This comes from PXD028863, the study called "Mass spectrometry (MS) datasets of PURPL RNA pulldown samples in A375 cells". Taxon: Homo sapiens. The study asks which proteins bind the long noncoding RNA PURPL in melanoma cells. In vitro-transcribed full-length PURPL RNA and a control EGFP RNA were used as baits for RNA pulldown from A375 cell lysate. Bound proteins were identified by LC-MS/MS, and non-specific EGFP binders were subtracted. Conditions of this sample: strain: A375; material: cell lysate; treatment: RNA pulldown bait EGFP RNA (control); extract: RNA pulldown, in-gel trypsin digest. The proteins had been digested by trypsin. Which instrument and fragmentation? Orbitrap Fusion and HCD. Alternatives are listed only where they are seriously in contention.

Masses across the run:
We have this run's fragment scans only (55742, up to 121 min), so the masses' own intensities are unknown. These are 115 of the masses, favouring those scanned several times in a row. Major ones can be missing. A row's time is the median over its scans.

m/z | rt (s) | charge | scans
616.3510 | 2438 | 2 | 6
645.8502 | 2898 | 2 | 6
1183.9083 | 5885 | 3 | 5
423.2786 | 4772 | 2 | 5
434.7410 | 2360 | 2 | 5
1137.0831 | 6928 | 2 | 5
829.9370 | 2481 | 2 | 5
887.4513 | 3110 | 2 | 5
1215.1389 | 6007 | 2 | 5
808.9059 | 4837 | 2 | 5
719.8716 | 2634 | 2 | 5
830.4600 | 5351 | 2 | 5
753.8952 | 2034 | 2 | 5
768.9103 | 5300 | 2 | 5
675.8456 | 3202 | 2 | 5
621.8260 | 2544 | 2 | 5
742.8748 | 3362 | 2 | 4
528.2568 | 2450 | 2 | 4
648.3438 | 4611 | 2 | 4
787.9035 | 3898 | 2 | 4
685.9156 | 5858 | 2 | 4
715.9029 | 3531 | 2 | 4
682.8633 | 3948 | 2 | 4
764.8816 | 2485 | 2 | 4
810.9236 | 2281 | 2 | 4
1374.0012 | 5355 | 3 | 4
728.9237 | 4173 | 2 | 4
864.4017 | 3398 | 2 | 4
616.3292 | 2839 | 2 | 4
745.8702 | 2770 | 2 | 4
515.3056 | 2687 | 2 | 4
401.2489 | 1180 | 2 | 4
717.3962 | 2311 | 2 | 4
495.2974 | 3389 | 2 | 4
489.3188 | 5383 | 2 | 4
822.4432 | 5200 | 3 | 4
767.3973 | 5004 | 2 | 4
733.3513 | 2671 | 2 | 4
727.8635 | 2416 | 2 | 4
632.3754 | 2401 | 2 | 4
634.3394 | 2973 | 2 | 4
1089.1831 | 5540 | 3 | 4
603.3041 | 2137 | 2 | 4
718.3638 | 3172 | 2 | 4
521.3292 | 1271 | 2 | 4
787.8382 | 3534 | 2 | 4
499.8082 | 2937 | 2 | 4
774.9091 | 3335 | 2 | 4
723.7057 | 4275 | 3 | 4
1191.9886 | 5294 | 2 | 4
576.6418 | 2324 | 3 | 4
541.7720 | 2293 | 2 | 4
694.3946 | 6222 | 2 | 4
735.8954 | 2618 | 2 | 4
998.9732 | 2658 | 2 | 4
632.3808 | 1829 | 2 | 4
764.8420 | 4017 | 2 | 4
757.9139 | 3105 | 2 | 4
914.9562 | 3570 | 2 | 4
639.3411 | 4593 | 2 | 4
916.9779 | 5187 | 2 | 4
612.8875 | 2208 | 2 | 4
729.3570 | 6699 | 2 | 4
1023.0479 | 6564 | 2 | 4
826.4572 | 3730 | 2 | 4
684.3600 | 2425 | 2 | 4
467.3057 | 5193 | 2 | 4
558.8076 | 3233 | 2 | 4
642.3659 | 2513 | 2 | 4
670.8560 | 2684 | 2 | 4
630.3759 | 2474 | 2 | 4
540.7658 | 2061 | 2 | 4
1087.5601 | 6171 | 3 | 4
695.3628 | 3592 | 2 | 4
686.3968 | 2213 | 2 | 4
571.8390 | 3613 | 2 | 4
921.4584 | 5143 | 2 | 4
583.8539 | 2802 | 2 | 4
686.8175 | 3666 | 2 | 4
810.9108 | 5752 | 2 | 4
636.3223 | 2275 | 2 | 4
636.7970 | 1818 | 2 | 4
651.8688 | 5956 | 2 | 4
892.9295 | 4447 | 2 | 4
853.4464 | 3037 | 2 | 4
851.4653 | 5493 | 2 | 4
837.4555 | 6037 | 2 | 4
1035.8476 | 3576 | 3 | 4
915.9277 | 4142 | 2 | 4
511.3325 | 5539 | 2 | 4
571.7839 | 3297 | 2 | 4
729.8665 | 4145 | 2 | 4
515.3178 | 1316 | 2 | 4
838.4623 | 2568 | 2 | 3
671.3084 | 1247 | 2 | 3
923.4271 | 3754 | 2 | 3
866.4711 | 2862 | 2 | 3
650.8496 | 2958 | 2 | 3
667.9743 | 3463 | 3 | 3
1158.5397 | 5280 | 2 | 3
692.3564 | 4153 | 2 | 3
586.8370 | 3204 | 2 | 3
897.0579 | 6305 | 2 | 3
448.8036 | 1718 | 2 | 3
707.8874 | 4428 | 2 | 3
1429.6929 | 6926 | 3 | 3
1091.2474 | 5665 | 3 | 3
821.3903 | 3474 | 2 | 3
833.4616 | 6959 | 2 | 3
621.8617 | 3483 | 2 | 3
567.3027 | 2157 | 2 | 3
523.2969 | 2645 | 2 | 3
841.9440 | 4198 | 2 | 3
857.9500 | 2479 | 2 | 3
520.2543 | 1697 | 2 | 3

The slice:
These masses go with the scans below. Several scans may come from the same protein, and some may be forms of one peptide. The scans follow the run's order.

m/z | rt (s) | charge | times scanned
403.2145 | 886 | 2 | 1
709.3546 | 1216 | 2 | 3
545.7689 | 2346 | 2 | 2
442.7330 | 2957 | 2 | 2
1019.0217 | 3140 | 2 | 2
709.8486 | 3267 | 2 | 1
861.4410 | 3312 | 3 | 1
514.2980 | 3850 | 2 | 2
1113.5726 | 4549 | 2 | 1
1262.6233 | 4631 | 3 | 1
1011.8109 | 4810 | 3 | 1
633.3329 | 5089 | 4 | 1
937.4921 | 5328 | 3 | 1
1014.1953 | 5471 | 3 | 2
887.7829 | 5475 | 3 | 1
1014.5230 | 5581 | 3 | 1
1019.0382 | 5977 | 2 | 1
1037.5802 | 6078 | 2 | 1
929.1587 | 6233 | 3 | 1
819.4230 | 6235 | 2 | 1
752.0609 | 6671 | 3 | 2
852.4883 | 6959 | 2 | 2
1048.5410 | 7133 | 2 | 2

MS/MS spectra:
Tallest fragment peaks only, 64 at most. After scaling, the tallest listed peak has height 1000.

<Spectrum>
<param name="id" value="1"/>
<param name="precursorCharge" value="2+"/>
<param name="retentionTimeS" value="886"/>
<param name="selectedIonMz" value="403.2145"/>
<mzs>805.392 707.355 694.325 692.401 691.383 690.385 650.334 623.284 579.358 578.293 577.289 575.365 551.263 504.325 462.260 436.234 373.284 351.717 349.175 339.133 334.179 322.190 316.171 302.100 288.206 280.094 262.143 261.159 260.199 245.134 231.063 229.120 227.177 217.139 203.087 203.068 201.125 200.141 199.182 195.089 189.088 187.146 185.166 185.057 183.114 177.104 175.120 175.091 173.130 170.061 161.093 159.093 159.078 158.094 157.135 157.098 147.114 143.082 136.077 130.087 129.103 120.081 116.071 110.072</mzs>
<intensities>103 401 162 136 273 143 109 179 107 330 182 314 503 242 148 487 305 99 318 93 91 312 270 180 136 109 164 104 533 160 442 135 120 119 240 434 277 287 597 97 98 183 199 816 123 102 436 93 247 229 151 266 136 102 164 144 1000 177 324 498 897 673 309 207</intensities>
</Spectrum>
Interpreted peaks: {"147.114": "y1", "260.199": "y2", "373.284": "y3", "504.325": "y4", "575.365": "y5", "690.385": "y6", "231.063": "b2", "302.100": "b3", "129.103": "y1-H2O", "130.087": "y1-NH3", "203.068": "a2", "316.171": "AML internal"}
Best candidate: DDAMLLK
Match confidence: near certain, 99%
Runners-up: -
Protein: 60 kDa heat shock protein, mitochondrial (HSPD1, P10809)

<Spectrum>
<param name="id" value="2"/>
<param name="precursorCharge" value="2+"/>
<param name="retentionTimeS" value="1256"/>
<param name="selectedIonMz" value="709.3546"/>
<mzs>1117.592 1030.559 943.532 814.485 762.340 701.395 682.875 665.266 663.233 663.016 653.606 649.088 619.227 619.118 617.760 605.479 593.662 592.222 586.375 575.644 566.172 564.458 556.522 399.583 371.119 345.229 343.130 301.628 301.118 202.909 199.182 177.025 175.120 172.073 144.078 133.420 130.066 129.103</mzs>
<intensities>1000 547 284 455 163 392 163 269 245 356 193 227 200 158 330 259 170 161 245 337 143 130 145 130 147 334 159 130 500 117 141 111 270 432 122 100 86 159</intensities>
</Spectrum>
Interpreted peaks: {"175.120": "y1", "345.229": "y3", "586.375": "y5", "701.395": "y6", "814.485": "y7", "943.532": "y8", "1030.559": "y9", "1117.592": "y10", "172.073": "b2", "301.118": "b3", "371.119": "b4-NH3", "144.078": "a2"}
Best candidate: NGESSELDLQGIR
Match confidence: near certain, 99%
Runners-up: -
Protein: Protein canopy homolog 2 (CNPY2, Q9Y2B0)

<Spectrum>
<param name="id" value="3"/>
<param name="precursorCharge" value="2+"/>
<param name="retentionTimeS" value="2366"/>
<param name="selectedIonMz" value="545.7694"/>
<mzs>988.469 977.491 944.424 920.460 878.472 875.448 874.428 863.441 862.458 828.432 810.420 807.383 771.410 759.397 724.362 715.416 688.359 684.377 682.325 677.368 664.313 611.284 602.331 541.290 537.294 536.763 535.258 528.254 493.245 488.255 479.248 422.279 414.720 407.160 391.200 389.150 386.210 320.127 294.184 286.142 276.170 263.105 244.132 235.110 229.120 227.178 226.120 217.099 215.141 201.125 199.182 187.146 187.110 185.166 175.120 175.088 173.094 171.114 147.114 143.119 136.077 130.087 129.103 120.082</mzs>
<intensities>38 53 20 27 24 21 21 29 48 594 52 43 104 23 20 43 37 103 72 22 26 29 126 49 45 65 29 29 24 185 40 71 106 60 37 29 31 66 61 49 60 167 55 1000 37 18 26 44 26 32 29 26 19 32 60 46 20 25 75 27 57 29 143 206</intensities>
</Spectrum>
Interpreted peaks: {"147.114": "y1", "294.184": "y2", "422.279": "y3", "684.377": "y5", "771.410": "y6", "386.210": "y6^2", "828.432": "y7", "414.720": "y7^2", "488.255": "y8^2", "263.105": "b2", "320.127": "b3", "407.160": "b4", "944.424": "b8", "129.103": "y1-H2O", "130.087": "y1-NH3", "810.420": "y7-H2O", "479.248": "y8-H2O^2", "389.150": "b4-H2O", "235.110": "a2", "536.763": "precursor-H2O^2", "244.132": "DK internal", "391.200": "FDK internal", "120.082": "immonium F"}
Best candidate: DFGSFDKFK
Match confidence: near certain, 99%
Runners-up: -
Protein: Superoxide dismutase [Mn], mitochondrial (SOD2, P04179)

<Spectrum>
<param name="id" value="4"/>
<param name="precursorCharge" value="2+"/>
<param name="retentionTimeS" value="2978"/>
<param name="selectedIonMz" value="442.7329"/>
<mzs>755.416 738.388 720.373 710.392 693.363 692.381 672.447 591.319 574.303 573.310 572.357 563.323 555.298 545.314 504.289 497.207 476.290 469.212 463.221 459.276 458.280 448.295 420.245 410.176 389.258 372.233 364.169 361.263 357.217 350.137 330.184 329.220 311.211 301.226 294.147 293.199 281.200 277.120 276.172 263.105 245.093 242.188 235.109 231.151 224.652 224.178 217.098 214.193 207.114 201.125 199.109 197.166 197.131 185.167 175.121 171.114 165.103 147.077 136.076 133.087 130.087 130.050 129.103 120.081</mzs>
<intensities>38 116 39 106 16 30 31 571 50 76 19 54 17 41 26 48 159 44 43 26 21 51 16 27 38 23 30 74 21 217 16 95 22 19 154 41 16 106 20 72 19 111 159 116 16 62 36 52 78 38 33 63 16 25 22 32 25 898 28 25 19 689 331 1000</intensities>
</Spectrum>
Interpreted peaks: {"147.077": "y1", "294.147": "y2", "242.188": "b2", "329.220": "b3", "476.290": "b4", "591.319": "b5", "738.388": "b6", "130.050": "y1-NH3", "277.120": "y2-NH3", "224.178": "b2-H2O", "311.211": "b3-H2O", "458.280": "b4-H2O", "573.310": "b5-H2O", "720.373": "b6-H2O", "214.193": "a2", "301.226": "a3", "448.295": "a4", "563.323": "a5", "710.392": "a6", "201.125": "LS internal", "207.114": "SF-CO internal", "217.098": "SF-H2O internal", "235.109": "SF internal", "263.105": "FD internal", "350.137": "SFD internal", "410.176": "FDF internal", "463.221": "LSFD internal", "497.207": "SFDF internal", "120.081": "immonium F"}
Best candidate: KLSFDFQ
Match confidence: near certain, 98%
Runners-up: -
Protein: Tryptophan--tRNA ligase, cytoplasmic (WARS1, P23381)

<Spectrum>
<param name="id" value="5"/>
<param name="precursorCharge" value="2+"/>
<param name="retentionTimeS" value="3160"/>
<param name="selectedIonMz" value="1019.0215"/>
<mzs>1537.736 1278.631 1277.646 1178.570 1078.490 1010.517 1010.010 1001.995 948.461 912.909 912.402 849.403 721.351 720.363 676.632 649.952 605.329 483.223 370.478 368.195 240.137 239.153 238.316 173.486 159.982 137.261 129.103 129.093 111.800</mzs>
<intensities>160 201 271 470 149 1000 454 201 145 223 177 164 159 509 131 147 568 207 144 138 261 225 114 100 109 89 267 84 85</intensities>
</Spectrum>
Interpreted peaks: {"605.329": "y7", "720.363": "y8", "849.403": "y9", "948.461": "y10", "1178.570": "y12", "1277.646": "y13", "129.103": "y1-H2O", "239.153": "b2-H2O", "240.137": "b2-NH3", "368.195": "b4-NH3", "483.223": "b5-NH3", "1010.010": "precursor-H2O^2", "1010.517": "precursor-NH3^2"}
Best candidate: QKGADFLVTEVEN(deam)GGSLGSK
Match confidence: very likely, 90%
Runners-up: -
Protein: Pyruvate kinase PKM (PKM, P14618)

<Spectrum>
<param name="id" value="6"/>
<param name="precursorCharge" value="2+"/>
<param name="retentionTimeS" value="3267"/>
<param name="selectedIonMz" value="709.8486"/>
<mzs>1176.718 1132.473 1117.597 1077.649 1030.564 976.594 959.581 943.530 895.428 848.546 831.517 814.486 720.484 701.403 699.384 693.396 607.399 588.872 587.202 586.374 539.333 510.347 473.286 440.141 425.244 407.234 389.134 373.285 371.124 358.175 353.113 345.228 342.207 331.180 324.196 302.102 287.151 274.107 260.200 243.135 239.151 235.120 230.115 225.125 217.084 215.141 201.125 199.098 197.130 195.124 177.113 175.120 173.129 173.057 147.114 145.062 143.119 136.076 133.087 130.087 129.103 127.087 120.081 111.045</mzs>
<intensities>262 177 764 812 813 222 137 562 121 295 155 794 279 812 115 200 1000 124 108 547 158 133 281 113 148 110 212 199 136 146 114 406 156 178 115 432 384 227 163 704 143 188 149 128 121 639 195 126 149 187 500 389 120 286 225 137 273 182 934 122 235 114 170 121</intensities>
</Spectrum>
Relative to scan 2, the neutral mass is about 0.99 Da heavier. Recurring here: that scan's y1, y3, y5, y6, y7, y8, y9 and y10. Shifted by that mass: scan 2's b2 to 173.057, b3 to 302.102.
Interpreted peaks: {"175.120": "y1", "345.228": "y3", "473.286": "y4", "586.374": "y5", "701.403": "y6", "814.486": "y7", "943.530": "y8", "1030.564": "y9", "1117.597": "y10", "173.057": "b2", "302.102": "b3", "389.134": "b4", "371.124": "b4-H2O", "587.202": "b6-H2O", "145.062": "a2", "274.107": "a3", "342.207": "LDL internal"}
Best candidate: N(deam)GESSELDLQGIR
Match confidence: near certain, 98%
Runners-up: -
Protein: Protein canopy homolog 2 (CNPY2, Q9Y2B0)

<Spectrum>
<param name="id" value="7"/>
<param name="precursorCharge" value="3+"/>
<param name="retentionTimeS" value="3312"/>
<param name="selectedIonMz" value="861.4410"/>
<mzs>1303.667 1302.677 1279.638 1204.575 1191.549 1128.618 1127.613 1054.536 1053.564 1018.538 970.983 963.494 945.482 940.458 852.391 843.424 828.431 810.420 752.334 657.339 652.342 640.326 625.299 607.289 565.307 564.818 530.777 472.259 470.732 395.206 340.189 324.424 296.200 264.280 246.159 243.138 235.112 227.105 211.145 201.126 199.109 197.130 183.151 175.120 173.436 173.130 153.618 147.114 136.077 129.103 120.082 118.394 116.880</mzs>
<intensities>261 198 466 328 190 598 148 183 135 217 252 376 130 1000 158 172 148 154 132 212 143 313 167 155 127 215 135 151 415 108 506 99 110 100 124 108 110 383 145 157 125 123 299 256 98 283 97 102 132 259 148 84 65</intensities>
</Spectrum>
Interpreted peaks: {"175.120": "y1", "246.159": "y2", "472.259": "y4", "657.339": "y6", "940.458": "y9", "470.732": "y9^2", "1279.638": "y12", "640.326": "y12^2", "395.206": "b4", "625.299": "b6", "963.494": "b9", "530.777": "b10^2", "1302.677": "b12", "607.289": "b6-H2O", "945.482": "b9-H2O", "340.189": "EPI internal"}
Best candidate: GHTVTEPIQPLEPELPGEGQPEAR via the M+1 peak
Match confidence: likely, 80%
Runners-up: -
Protein: DNA-directed RNA polymerase I subunit RPA34 (POLR1G, O15446), if the peptide is right

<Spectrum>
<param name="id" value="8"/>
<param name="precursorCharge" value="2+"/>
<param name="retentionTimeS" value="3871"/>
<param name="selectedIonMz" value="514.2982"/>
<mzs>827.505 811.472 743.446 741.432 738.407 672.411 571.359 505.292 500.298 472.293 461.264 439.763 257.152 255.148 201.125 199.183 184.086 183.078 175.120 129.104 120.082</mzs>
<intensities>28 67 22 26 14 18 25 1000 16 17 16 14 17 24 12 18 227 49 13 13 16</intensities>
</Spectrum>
Interpreted peaks: {"175.120": "y1", "505.292": "b5"}
Best candidate: RGPPPPPPGR
Match confidence: toss-up, 45%
Runners-up: -
Protein: Heterogeneous nuclear ribonucleoprotein K (HNRNPK, P61978), if the peptide is right

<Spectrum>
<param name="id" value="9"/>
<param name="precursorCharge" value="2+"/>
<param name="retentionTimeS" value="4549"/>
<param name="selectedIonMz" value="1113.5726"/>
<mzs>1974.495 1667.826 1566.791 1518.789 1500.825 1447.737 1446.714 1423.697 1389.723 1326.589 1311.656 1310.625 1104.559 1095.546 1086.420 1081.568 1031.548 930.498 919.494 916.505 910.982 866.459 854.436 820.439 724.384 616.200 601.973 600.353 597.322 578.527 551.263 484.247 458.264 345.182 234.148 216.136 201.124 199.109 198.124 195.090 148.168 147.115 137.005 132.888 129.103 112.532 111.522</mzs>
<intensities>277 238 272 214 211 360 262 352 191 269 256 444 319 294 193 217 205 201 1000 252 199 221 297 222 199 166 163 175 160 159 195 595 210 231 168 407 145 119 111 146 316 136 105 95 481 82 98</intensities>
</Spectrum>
Interpreted peaks: {"147.115": "y1", "484.247": "y4", "597.322": "y5", "854.436": "y7", "1081.568": "y9", "1310.625": "y11", "1423.697": "y12", "1566.791": "y13", "1667.826": "y14", "216.136": "b2", "345.182": "b3", "458.264": "b4", "916.505": "b8", "1031.548": "b9", "129.103": "y1-H2O", "198.124": "b2-H2O", "199.109": "b2-NH3", "1104.559": "precursor-H2O^2"}
Best candidate: SKELTTE(me)IDNNIEQISSYK
Match confidence: very likely, 90%
Runners-up: -
Protein: Keratin, type I cytoskeletal 10 (KRT10, P13645) (or a close relative), a common contaminant

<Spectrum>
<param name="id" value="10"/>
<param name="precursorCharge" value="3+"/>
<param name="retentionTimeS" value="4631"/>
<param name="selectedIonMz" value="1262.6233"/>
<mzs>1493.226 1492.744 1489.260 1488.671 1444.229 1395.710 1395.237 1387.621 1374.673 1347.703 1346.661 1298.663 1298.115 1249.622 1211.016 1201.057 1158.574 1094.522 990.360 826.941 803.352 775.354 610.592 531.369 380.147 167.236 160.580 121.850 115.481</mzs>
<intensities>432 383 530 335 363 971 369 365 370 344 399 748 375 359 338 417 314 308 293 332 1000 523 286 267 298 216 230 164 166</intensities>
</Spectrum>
Interpreted peaks: {"1201.057": "y22^2", "1249.622": "y23^2", "1298.115": "y24^2", "1346.661": "y25^2", "803.352": "b7", "1094.522": "b10", "775.354": "a7"}
Best candidate: YGPQYGHPPPPPPPPEYGPHADSPVLMVYGLDQ(deam)SK
Match confidence: long shot, 25%
Runners-up: YGPQYGHPPPPPPPPEYGPHADSPVLMVYGLDQSK via the M+1 peak - long shot, 20%
The extra dalton could be deamidation or an isotope peak.
Protein: Heterogeneous nuclear ribonucleoprotein L (HNRNPL, P14866), if the peptide is right

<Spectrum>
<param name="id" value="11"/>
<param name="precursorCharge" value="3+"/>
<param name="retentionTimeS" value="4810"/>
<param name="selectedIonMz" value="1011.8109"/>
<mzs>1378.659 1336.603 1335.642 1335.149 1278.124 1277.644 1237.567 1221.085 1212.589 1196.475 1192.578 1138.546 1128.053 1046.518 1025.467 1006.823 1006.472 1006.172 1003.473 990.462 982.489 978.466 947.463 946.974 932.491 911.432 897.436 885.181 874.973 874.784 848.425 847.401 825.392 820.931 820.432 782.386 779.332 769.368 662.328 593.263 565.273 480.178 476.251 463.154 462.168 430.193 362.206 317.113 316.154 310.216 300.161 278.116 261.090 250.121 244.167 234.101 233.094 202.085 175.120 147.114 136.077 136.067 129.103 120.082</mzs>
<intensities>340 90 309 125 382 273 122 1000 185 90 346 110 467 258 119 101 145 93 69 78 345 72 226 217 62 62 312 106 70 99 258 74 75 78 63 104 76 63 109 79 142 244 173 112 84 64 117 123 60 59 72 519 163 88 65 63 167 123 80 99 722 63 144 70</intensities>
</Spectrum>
Interpreted peaks: {"147.114": "y1", "362.206": "y3", "476.251": "y4", "662.328": "y5", "825.392": "y6", "1025.467": "y8", "1237.567": "y10", "782.386": "y13^2", "897.436": "y15^2", "946.974": "y16^2", "982.489": "y17^2", "1046.518": "y18^2", "1128.053": "y19^2", "1192.578": "y20^2", "1221.085": "y21^2", "1277.644": "y22^2", "1335.149": "y23^2", "1378.659": "y24^2", "278.116": "b2", "480.178": "b4", "593.263": "b5", "779.332": "b7", "947.463": "b17^2", "1336.603": "b23^2", "129.103": "y1-H2O", "1212.589": "y21-NH3^2", "261.090": "b2-NH3", "462.168": "b4-H2O", "463.154": "b4-NH3", "250.121": "a2", "202.085": "NS internal", "300.161": "LGE internal", "316.154": "SDL internal", "317.113": "NSD internal", "136.077": "immonium Y", "1335.642": "y23^2 13C"}
Best candidate: YNSDLGEYQAVTELGRPDAEYWNSQK
Match confidence: near certain, 99%
Runners-up: -
Protein: HLA class II histocompatibility antigen, DR beta 4 chain (HLA-DRB4, P13762)

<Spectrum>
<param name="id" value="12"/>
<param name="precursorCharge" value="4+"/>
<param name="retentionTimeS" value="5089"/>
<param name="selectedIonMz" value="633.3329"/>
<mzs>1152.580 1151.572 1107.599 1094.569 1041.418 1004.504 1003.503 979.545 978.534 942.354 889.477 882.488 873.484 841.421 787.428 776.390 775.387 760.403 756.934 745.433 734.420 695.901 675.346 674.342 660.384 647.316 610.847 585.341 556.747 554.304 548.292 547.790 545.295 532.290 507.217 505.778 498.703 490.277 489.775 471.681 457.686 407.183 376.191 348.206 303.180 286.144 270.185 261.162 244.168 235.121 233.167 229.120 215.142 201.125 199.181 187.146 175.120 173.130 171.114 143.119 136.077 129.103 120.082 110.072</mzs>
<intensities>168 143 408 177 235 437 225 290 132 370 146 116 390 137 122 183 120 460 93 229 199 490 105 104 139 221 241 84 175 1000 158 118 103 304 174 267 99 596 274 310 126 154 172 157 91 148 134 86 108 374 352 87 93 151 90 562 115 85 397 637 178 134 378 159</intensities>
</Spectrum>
Interpreted peaks: {"175.120": "y1", "235.121": "y3^2", "776.390": "y11^2", "882.488": "b7", "979.545": "b8", "490.277": "b8^2", "1107.599": "b9", "554.304": "b9^2", "610.847": "b10^2", "545.295": "b9-H2O^2", "110.072": "immonium H", "120.082": "immonium F", "136.077": "immonium Y"}
Best candidate: IHNKLEFPQIIYMDRYMYR
Match confidence: likely, 75%
Runners-up: -
Protein: Ubiquitin carboxyl-terminal hydrolase 28 (USP28, Q96RU2), if the peptide is right

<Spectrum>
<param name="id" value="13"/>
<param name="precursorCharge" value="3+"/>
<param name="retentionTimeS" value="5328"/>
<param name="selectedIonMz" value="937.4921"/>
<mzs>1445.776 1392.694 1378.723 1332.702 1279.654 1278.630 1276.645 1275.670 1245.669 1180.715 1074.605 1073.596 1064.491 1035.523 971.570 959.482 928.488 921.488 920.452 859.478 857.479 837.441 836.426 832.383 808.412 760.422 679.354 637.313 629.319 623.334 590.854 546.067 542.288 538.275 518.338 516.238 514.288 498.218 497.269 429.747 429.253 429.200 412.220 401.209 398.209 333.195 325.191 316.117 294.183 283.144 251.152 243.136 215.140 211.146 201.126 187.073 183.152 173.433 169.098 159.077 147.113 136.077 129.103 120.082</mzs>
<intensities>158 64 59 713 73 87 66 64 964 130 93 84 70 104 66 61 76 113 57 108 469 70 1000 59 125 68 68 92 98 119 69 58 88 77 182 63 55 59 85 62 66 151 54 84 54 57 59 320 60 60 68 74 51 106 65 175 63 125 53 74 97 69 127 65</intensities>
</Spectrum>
Interpreted peaks: {"147.113": "y1", "187.073": "b2", "316.117": "b3", "429.200": "b4", "542.288": "b5", "679.354": "b6", "129.103": "y1-H2O", "1332.702": "b12-H2O", "159.077": "a2", "401.209": "a4", "514.288": "a5"}
Best candidate: EGEIIHLISKETGEAGWWRGELNGK via the M+1 peak
Match confidence: likely, 70%
Runners-up: -
Protein: CD2-associated protein (CD2AP, Q9Y5K6), if the peptide is right

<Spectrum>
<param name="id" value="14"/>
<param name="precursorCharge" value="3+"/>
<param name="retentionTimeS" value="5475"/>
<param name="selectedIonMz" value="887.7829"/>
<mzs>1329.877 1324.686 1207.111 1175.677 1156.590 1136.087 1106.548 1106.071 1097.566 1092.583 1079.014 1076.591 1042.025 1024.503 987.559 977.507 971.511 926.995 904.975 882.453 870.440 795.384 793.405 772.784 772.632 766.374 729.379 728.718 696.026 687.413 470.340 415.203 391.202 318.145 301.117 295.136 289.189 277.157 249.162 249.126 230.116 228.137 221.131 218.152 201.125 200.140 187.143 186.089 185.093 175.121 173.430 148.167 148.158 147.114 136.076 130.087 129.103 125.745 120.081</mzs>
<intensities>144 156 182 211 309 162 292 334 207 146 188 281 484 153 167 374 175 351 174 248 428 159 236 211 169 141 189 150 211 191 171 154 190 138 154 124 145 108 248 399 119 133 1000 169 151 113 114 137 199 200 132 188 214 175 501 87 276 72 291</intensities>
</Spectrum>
Interpreted peaks: {"147.114": "y1", "218.152": "y2", "289.189": "y3", "1024.503": "y8", "1324.686": "y11", "870.440": "y15^2", "926.995": "y16^2", "977.507": "y17^2", "1042.025": "y18^2", "1106.071": "y19^2", "1156.590": "y20^2", "1207.111": "y21^2", "249.126": "b2", "129.103": "y1-H2O", "130.087": "y1-NH3", "200.140": "y2-H2O", "201.125": "y2-NH3", "1097.566": "y19-NH3^2", "221.131": "a2", "120.081": "immonium F"}
Best candidate: TFTTQETITNAETAKEW(diox)FLQAAK
Match confidence: likely, 80%
Runners-up: -
Protein: Glucose-6-phosphate isomerase (GPI, P06744), if the peptide is right

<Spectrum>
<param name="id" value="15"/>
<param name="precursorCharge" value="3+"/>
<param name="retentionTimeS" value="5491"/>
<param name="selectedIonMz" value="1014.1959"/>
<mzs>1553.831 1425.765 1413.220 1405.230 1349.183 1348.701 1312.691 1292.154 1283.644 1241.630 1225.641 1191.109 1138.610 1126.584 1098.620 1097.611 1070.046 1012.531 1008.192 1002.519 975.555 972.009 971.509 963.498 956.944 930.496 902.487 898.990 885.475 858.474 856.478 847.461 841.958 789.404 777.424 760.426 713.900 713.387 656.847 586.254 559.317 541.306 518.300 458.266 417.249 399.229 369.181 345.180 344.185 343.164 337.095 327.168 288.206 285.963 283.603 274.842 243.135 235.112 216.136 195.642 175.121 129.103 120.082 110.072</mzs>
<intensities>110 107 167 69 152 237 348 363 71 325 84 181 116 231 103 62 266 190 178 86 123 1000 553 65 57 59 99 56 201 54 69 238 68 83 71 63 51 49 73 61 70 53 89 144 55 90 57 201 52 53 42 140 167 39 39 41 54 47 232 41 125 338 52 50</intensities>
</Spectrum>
Against scan 9, this peptide measures about 814.44 Da heavier. Shared peaks include scan 9's b2, b3 and b4.
Interpreted peaks: {"175.121": "y1", "288.206": "y2", "417.249": "y3", "518.300": "y4", "760.426": "y6", "847.461": "y7", "975.555": "y8", "1138.610": "y9", "1225.641": "y10", "1312.691": "y11", "656.847": "y11^2", "1425.765": "y12", "713.387": "y12^2", "1553.831": "y13", "777.424": "y13^2", "1012.531": "y17^2", "1070.046": "y18^2", "1126.584": "y19^2", "1191.109": "y20^2", "1241.630": "y21^2", "1292.154": "y22^2", "1348.701": "y23^2", "1413.220": "y24^2", "216.136": "b2", "345.180": "b3", "458.266": "b4", "559.317": "b5", "789.404": "b7", "902.487": "b8", "1283.644": "y22-NH3^2", "327.168": "b3-H2O", "541.306": "b5-H2O", "885.475": "b8-NH3", "1008.192": "precursor-H2O^3", "243.135": "EL internal", "343.164": "IDN internal", "344.185": "ELT internal"}
Best candidate: SKELTTEIDNNIEQISSYKSEITELR
Match confidence: near certain, 99%
Runners-up: -
Protein: Keratin, type I cytoskeletal 10 (KRT10, P13645) (or a close relative), a common contaminant

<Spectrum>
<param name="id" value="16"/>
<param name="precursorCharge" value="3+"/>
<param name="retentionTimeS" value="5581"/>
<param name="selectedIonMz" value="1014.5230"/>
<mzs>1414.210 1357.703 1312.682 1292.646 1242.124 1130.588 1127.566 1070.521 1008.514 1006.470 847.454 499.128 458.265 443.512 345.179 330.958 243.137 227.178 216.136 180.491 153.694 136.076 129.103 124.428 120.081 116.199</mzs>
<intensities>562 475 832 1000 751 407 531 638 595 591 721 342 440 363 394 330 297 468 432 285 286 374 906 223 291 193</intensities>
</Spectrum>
Interpreted peaks: {"847.454": "y7", "1312.682": "y11", "1070.521": "y18^2", "1242.124": "y21^2", "1292.646": "y22^2", "216.136": "b2", "345.179": "b3", "458.265": "b4", "1008.514": "precursor-H2O^3", "243.137": "EL internal", "136.076": "immonium Y"}
Best candidate: SKELTTEIDN(deam)NIEQISSYKSEITELR
Match confidence: long shot, 35%
Runners-up: SKELTTEIDNN(deam)IEQISSYKSEITELR - long shot, 35%; SKELTTEIDNNIEQ(deam)ISSYKSEITELR - long shot, 15%
The peaks do not settle the modification site.
Protein: Keratin, type I cytoskeletal 10 (KRT10, P13645) (or a close relative), a common contaminant

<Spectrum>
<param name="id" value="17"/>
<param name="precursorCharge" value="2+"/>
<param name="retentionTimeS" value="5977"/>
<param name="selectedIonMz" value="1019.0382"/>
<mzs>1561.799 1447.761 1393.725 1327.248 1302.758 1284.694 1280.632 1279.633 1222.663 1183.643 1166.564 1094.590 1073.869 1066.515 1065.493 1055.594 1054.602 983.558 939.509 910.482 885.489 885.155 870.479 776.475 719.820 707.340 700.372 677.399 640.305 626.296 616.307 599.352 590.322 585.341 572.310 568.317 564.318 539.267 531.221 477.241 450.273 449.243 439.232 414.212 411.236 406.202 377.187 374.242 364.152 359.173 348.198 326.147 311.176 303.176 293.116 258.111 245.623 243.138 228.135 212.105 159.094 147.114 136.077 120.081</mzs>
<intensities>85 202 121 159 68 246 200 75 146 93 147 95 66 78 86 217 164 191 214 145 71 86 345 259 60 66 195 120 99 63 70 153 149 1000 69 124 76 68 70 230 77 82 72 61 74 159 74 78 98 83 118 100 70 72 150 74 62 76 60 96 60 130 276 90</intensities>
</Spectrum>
Interpreted peaks: {"147.114": "y1", "374.242": "y3", "585.341": "y5", "700.372": "y6", "870.479": "y8", "983.558": "y9", "1054.602": "y10", "1183.643": "y11", "1284.694": "y12", "1447.761": "y13", "348.198": "b3", "477.241": "b4", "590.322": "b5", "568.317": "y5-NH3", "572.310": "b5-H2O", "449.243": "a4", "212.105": "PN internal", "228.135": "NI internal", "243.138": "EL internal", "293.116": "YE internal", "326.147": "PNN internal", "364.152": "AYE internal", "406.202": "YEL internal", "439.232": "PNNI internal", "136.077": "immonium Y"}
Best candidate: LAYELYTEALGIDPNNIK
Match confidence: near certain, 99%
Runners-up: -
Protein: DnaJ homolog subfamily C member 7 (DNAJC7, Q99615)

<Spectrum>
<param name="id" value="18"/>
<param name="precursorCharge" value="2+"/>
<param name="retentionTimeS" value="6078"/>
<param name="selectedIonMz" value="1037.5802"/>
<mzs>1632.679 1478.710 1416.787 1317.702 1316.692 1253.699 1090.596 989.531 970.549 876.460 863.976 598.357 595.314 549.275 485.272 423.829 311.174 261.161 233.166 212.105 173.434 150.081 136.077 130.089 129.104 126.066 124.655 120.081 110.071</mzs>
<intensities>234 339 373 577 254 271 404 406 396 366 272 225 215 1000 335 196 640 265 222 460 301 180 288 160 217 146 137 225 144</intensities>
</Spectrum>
Interpreted peaks: {"549.275": "y5", "876.460": "y8", "989.531": "y9", "1090.596": "y10", "1317.702": "y12", "1416.787": "y13", "863.976": "y16^2", "261.161": "b2", "129.104": "y1-H2O", "130.089": "y1-NH3", "485.272": "y5-CH4SO", "598.357": "y6-CH4SO", "233.166": "a2", "212.105": "PN internal", "311.174": "PNV internal", "120.081": "immonium F"}
Best candidate: IFSPNVVNLTLVDLPGM(ox)TK
Match confidence: very likely, 90%
Runners-up: -
Protein: Dynamin-1-like protein (DNM1L, O00429)

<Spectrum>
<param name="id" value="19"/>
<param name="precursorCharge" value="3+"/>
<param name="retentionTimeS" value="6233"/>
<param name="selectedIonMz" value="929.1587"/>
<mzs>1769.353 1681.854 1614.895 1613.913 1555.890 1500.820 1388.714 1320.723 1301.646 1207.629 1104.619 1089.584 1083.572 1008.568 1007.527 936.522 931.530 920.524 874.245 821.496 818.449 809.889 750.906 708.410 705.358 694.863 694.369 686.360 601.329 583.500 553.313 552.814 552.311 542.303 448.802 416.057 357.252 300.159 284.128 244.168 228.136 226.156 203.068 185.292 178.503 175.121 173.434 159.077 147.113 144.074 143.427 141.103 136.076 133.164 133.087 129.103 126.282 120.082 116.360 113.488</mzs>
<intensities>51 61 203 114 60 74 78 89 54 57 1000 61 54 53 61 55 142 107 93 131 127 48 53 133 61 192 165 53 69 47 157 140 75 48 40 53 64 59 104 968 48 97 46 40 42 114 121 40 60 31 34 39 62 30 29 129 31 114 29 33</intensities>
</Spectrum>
Interpreted peaks: {"175.121": "y1", "552.311": "y4", "708.410": "y6", "821.496": "y7", "936.522": "y8", "1104.619": "y10", "552.814": "y10^2", "542.303": "b6", "705.358": "b7", "818.449": "b8", "931.530": "b9", "1681.854": "b17", "601.329": "b13-H2O^2", "284.128": "PAD internal", "300.159": "ADL internal", "120.082": "immonium F", "136.076": "immonium Y", "553.313": "y10^2 13C"}
Best candidate: AADKGVYIIGSSGFDSIPADLGVIYTR
Match confidence: very likely, 90%
Runners-up: -
Protein: Saccharopine dehydrogenase-like oxidoreductase (SCCPDH, Q8NBX0)

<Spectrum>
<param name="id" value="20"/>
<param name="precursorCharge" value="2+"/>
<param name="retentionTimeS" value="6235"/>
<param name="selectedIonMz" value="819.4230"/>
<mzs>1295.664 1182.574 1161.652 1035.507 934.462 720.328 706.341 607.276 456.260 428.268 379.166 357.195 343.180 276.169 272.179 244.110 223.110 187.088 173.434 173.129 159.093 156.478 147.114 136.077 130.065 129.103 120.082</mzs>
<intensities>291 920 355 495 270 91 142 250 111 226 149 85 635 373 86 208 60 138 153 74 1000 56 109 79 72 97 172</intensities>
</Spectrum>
Interpreted peaks: {"276.169": "y2", "607.276": "y5", "706.341": "y6", "934.462": "y8", "1035.507": "y9", "1182.574": "y10", "1295.664": "y11", "343.180": "b3", "456.260": "b4", "129.103": "a2", "428.268": "a4", "244.110": "GW internal", "357.195": "GWI internal", "120.082": "immonium F", "159.093": "immonium W"}
Best candidate: VGWIFTDLVSEDTR
Match confidence: near certain, 99%
Runners-up: -
Protein: Nuclear protein localization protein 4 homolog (NPLOC4, Q8TAT6)

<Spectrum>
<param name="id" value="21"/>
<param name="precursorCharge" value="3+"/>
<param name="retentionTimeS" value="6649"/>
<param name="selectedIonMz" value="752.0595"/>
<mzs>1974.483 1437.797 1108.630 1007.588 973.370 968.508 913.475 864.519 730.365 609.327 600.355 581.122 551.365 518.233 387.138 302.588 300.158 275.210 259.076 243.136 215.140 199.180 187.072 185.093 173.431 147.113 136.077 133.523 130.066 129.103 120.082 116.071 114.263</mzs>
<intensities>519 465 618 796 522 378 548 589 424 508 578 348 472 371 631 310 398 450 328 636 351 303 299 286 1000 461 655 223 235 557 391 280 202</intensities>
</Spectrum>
Interpreted peaks: {"147.113": "y1", "275.210": "y2", "551.365": "y4", "864.519": "y7", "1007.588": "y8", "1108.630": "y9", "1437.797": "y12", "913.475": "y15^2", "187.072": "b2", "300.158": "b3", "129.103": "y1-H2O", "518.233": "LEM(ox)Q internal", "136.077": "immonium Y"}
Best candidate: ADLEM(ox)QIESLTE(me)ELAYLKK
Match confidence: likely, 80%
Runners-up: ADLEM(ox)QIESLTEE(me)LAYLKK - long shot, 5%
The peaks do not settle the modification site.
Protein: Keratin, type I cytoskeletal 10 (KRT10, P13645) (or a close relative), a common contaminant

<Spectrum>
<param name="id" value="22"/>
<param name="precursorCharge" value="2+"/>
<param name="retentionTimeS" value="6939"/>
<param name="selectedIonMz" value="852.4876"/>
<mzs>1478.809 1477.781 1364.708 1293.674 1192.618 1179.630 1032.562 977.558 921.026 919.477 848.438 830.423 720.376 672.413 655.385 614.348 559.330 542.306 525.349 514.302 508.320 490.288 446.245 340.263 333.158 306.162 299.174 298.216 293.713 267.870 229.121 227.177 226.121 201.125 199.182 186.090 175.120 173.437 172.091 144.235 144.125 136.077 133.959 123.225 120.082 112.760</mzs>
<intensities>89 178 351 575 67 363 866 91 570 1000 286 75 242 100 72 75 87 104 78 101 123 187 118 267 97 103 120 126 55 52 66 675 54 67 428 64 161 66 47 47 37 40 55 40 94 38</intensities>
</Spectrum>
Interpreted peaks: {"175.120": "y1", "306.162": "y2", "490.288": "y4", "720.376": "y6", "848.438": "y7", "919.477": "y8", "1032.562": "y9", "1179.630": "y10", "1293.674": "y11", "1364.708": "y12", "227.177": "b2", "340.263": "b3", "525.349": "b5", "672.413": "b6", "830.423": "y7-H2O", "508.320": "b5-NH3", "655.385": "b6-NH3", "199.182": "a2", "186.090": "AN internal", "298.216": "LLA internal", "299.174": "LAN internal", "333.158": "ANF internal", "446.245": "LANF internal", "120.082": "immonium F"}
Best candidate: ILLANFLAQTEALMR
Match confidence: near certain, 99%
Runners-up: -
Protein: Glucose-6-phosphate isomerase (GPI, P06744)

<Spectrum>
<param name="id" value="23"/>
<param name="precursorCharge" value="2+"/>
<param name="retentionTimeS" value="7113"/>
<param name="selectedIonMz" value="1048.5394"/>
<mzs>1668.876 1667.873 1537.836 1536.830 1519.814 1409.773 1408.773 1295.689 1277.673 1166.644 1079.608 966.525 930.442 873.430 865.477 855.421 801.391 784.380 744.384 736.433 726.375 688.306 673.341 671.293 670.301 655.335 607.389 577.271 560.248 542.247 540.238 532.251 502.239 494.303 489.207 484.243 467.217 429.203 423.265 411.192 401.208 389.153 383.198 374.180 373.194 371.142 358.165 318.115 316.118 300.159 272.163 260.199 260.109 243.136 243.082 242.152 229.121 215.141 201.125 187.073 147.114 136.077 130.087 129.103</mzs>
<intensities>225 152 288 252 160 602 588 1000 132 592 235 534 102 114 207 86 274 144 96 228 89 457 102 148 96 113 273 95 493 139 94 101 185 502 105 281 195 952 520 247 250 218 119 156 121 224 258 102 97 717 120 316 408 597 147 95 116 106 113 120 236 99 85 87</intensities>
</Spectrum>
Interpreted peaks: {"147.114": "y1", "260.199": "y2", "423.265": "y3", "494.303": "y4", "607.389": "y5", "736.433": "y6", "865.477": "y7", "966.525": "y8", "1079.608": "y9", "1166.644": "y10", "1295.689": "y11", "1408.773": "y12", "1536.830": "y13", "1667.873": "y14", "187.073": "b2", "300.159": "b3", "429.203": "b4", "560.248": "b5", "688.306": "b6", "801.391": "b7", "930.442": "b8", "129.103": "y1-H2O", "130.087": "y1-NH3", "1277.673": "y11-H2O", "1519.814": "y13-NH3", "411.192": "b4-H2O", "670.301": "b6-H2O", "272.163": "a3", "401.208": "a4", "532.251": "a5", "201.125": "SL internal", "215.141": "LT internal", "229.121": "DL internal", "242.152": "QI internal", "243.136": "LE internal", "260.109": "MQ internal", "358.165": "DLE internal", "371.142": "EMQ-H2O internal", "373.194": "MQI internal", "374.180": "LEM internal", "389.153": "EMQ internal", "489.207": "DLEM internal", "502.239": "LEMQ internal", "136.077": "immonium Y", "1409.773": "y12 13C", "1537.836": "y13 13C", "1668.876": "y14 13C"}
Best candidate: ADLEMQIESLTEELAYLK
Match confidence: near certain, 99%
Runners-up: -
Protein: Keratin, type I cytoskeletal 10 (KRT10, P13645) (or a close relative), a common contaminant

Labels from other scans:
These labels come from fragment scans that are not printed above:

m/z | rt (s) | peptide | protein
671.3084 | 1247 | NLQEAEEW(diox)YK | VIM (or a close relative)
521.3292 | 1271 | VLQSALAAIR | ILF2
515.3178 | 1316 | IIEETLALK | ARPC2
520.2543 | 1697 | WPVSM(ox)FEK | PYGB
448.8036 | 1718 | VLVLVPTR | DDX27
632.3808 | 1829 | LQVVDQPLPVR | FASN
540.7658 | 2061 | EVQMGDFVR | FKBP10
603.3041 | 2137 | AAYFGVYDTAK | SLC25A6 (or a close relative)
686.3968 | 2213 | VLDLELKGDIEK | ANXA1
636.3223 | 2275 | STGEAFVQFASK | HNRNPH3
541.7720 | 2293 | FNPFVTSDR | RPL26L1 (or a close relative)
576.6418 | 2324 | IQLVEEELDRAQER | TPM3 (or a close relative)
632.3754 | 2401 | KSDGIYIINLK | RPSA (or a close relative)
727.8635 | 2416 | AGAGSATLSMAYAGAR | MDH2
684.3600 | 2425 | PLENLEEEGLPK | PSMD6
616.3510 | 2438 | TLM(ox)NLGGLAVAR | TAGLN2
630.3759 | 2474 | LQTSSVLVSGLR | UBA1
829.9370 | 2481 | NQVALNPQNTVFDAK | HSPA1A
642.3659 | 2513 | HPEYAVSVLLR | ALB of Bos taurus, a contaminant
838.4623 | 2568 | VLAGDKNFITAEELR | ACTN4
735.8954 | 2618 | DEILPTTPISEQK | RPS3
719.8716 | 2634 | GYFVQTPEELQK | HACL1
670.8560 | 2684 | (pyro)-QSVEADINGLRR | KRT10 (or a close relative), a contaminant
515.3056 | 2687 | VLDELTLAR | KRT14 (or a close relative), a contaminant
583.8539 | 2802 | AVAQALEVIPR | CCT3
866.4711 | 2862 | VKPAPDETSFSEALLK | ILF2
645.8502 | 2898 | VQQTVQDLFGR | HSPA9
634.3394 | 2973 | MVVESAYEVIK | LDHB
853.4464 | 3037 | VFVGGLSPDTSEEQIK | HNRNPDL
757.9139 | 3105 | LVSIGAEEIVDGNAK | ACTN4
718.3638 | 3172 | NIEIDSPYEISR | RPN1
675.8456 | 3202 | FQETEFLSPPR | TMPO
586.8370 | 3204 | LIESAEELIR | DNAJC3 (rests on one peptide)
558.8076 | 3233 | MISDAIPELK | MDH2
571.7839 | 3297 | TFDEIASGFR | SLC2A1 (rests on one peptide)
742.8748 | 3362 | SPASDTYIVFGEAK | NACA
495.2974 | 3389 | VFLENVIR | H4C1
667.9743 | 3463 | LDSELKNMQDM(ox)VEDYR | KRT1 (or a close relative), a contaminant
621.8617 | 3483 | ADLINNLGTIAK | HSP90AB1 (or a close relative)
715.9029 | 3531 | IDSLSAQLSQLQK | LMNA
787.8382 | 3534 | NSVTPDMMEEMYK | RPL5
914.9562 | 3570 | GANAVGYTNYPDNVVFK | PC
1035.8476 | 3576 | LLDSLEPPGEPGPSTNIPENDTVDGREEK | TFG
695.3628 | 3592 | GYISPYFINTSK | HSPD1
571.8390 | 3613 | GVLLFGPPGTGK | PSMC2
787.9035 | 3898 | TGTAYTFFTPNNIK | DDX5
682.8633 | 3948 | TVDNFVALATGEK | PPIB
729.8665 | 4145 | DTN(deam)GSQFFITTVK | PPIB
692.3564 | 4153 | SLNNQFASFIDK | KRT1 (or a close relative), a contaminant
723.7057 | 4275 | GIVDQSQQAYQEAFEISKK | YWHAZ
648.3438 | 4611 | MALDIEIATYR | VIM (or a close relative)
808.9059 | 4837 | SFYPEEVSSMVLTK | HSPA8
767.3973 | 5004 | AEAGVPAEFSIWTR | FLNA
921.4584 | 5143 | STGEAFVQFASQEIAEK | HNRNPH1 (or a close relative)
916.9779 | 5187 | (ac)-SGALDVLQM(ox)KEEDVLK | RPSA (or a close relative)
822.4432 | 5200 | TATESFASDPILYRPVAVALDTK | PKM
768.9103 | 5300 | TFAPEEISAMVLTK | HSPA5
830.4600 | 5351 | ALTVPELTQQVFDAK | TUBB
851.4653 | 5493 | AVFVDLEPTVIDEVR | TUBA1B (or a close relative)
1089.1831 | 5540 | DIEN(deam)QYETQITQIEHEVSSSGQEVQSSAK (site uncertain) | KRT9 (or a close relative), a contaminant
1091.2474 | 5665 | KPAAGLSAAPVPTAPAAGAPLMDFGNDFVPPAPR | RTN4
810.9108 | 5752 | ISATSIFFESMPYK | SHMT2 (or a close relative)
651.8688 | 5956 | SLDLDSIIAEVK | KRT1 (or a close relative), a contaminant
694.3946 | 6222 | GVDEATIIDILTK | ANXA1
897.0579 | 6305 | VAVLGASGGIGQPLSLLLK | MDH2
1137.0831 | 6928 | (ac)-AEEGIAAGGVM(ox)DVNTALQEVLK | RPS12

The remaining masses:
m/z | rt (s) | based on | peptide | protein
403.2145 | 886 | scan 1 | DDAMLLK | HSPD1
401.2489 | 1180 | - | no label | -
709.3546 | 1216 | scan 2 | NGESSELDLQGIR | CNPY2
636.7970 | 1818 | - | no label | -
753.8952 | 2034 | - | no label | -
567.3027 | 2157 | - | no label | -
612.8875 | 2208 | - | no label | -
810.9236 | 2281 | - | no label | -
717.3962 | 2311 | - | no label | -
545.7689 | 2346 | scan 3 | DFGSFDKFK | SOD2
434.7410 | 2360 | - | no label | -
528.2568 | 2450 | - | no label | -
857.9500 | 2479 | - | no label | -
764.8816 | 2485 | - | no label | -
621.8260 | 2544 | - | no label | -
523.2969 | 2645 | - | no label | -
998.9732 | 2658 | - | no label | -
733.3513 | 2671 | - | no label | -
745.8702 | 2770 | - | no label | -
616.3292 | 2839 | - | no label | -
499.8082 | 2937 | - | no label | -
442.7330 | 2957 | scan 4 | KLSFDFQ | WARS1
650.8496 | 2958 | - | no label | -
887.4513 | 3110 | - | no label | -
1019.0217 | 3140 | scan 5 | QKGADFLVTEVEN(deam)GGSLGSK | PKM
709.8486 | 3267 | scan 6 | N(deam)GESSELDLQGIR | CNPY2
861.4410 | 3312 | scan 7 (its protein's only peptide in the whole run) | GHTVTEPIQPLEPELPGEGQPEAR via the M+1 peak (uncertain) | POLR1G, if the peptide is right (rests on one peptide)
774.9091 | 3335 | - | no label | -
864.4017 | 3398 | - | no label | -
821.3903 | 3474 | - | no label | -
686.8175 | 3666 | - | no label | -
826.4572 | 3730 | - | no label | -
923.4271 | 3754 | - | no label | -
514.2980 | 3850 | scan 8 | RGPPPPPPGR (only a guess) | HNRNPK, if the peptide is right
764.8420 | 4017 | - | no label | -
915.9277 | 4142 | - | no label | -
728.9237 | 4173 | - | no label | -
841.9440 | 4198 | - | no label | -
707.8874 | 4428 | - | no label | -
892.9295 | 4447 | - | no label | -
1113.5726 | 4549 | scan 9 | SKELTTE(me)IDNNIEQISSYK | KRT10 (or a close relative), a contaminant
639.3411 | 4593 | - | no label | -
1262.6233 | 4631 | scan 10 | YGPQYGHPPPPPPPPEYGPHADSPVLMVYGLDQ(deam)SK (only a guess) | HNRNPL, if the peptide is right
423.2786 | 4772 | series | likely a PEG-type polymer or detergent, in a series with steps of C2H4O | -
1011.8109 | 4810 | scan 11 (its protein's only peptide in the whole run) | YNSDLGEYQAVTELGRPDAEYWNSQK | HLA-DRB4 (rests on one peptide)
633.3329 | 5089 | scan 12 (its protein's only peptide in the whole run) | IHNKLEFPQIIYMDRYMYR (uncertain) | USP28, if the peptide is right (rests on one peptide)
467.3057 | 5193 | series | likely a PEG-type polymer or detergent, in a series with steps of C2H4O | -
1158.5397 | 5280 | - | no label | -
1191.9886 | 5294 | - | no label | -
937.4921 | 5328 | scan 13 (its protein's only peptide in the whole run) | EGEIIHLISKETGEAGWWRGELNGK via the M+1 peak (uncertain) | CD2AP, if the peptide is right (rests on one peptide)
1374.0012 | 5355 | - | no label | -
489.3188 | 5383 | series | likely a PEG-type polymer or detergent, in a series with steps of C2H4O | -
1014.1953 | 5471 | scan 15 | SKELTTEIDNNIEQISSYKSEITELR | KRT10 (or a close relative), a contaminant
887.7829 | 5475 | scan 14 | TFTTQETITNAETAKEW(diox)FLQAAK (uncertain) | GPI, if the peptide is right
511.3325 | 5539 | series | likely a PEG-type polymer or detergent, in a series with steps of C2H4O | -
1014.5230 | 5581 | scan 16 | SKELTTEIDN(deam)NIEQISSYKSEITELR (site uncertain) | KRT10 (or a close relative), a contaminant
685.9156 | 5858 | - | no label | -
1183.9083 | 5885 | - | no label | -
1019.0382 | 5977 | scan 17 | LAYELYTEALGIDPNNIK | DNAJC7
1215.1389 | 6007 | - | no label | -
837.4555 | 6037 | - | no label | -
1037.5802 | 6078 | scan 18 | IFSPNVVNLTLVDLPGM(ox)TK | DNM1L
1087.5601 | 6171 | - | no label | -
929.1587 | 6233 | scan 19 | AADKGVYIIGSSGFDSIPADLGVIYTR | SCCPDH
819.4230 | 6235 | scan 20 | VGWIFTDLVSEDTR | NPLOC4
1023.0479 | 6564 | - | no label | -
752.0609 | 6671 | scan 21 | ADLEM(ox)QIESLTE(me)ELAYLKK (site uncertain) | KRT10 (or a close relative), a contaminant
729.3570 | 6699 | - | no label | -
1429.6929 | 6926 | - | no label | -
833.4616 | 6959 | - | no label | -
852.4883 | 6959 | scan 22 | ILLANFLAQTEALMR | GPI
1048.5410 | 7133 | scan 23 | ADLEMQIESLTEELAYLK | KRT10 (or a close relative), a contaminant

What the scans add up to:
- Scans 9, 15, 16, 21 and 23: 4 peptides of Keratin, type I cytoskeletal 10 (KRT10, P13645), a common contaminant. These scans cover residues 267-285 and 344-369 of its 584 residues.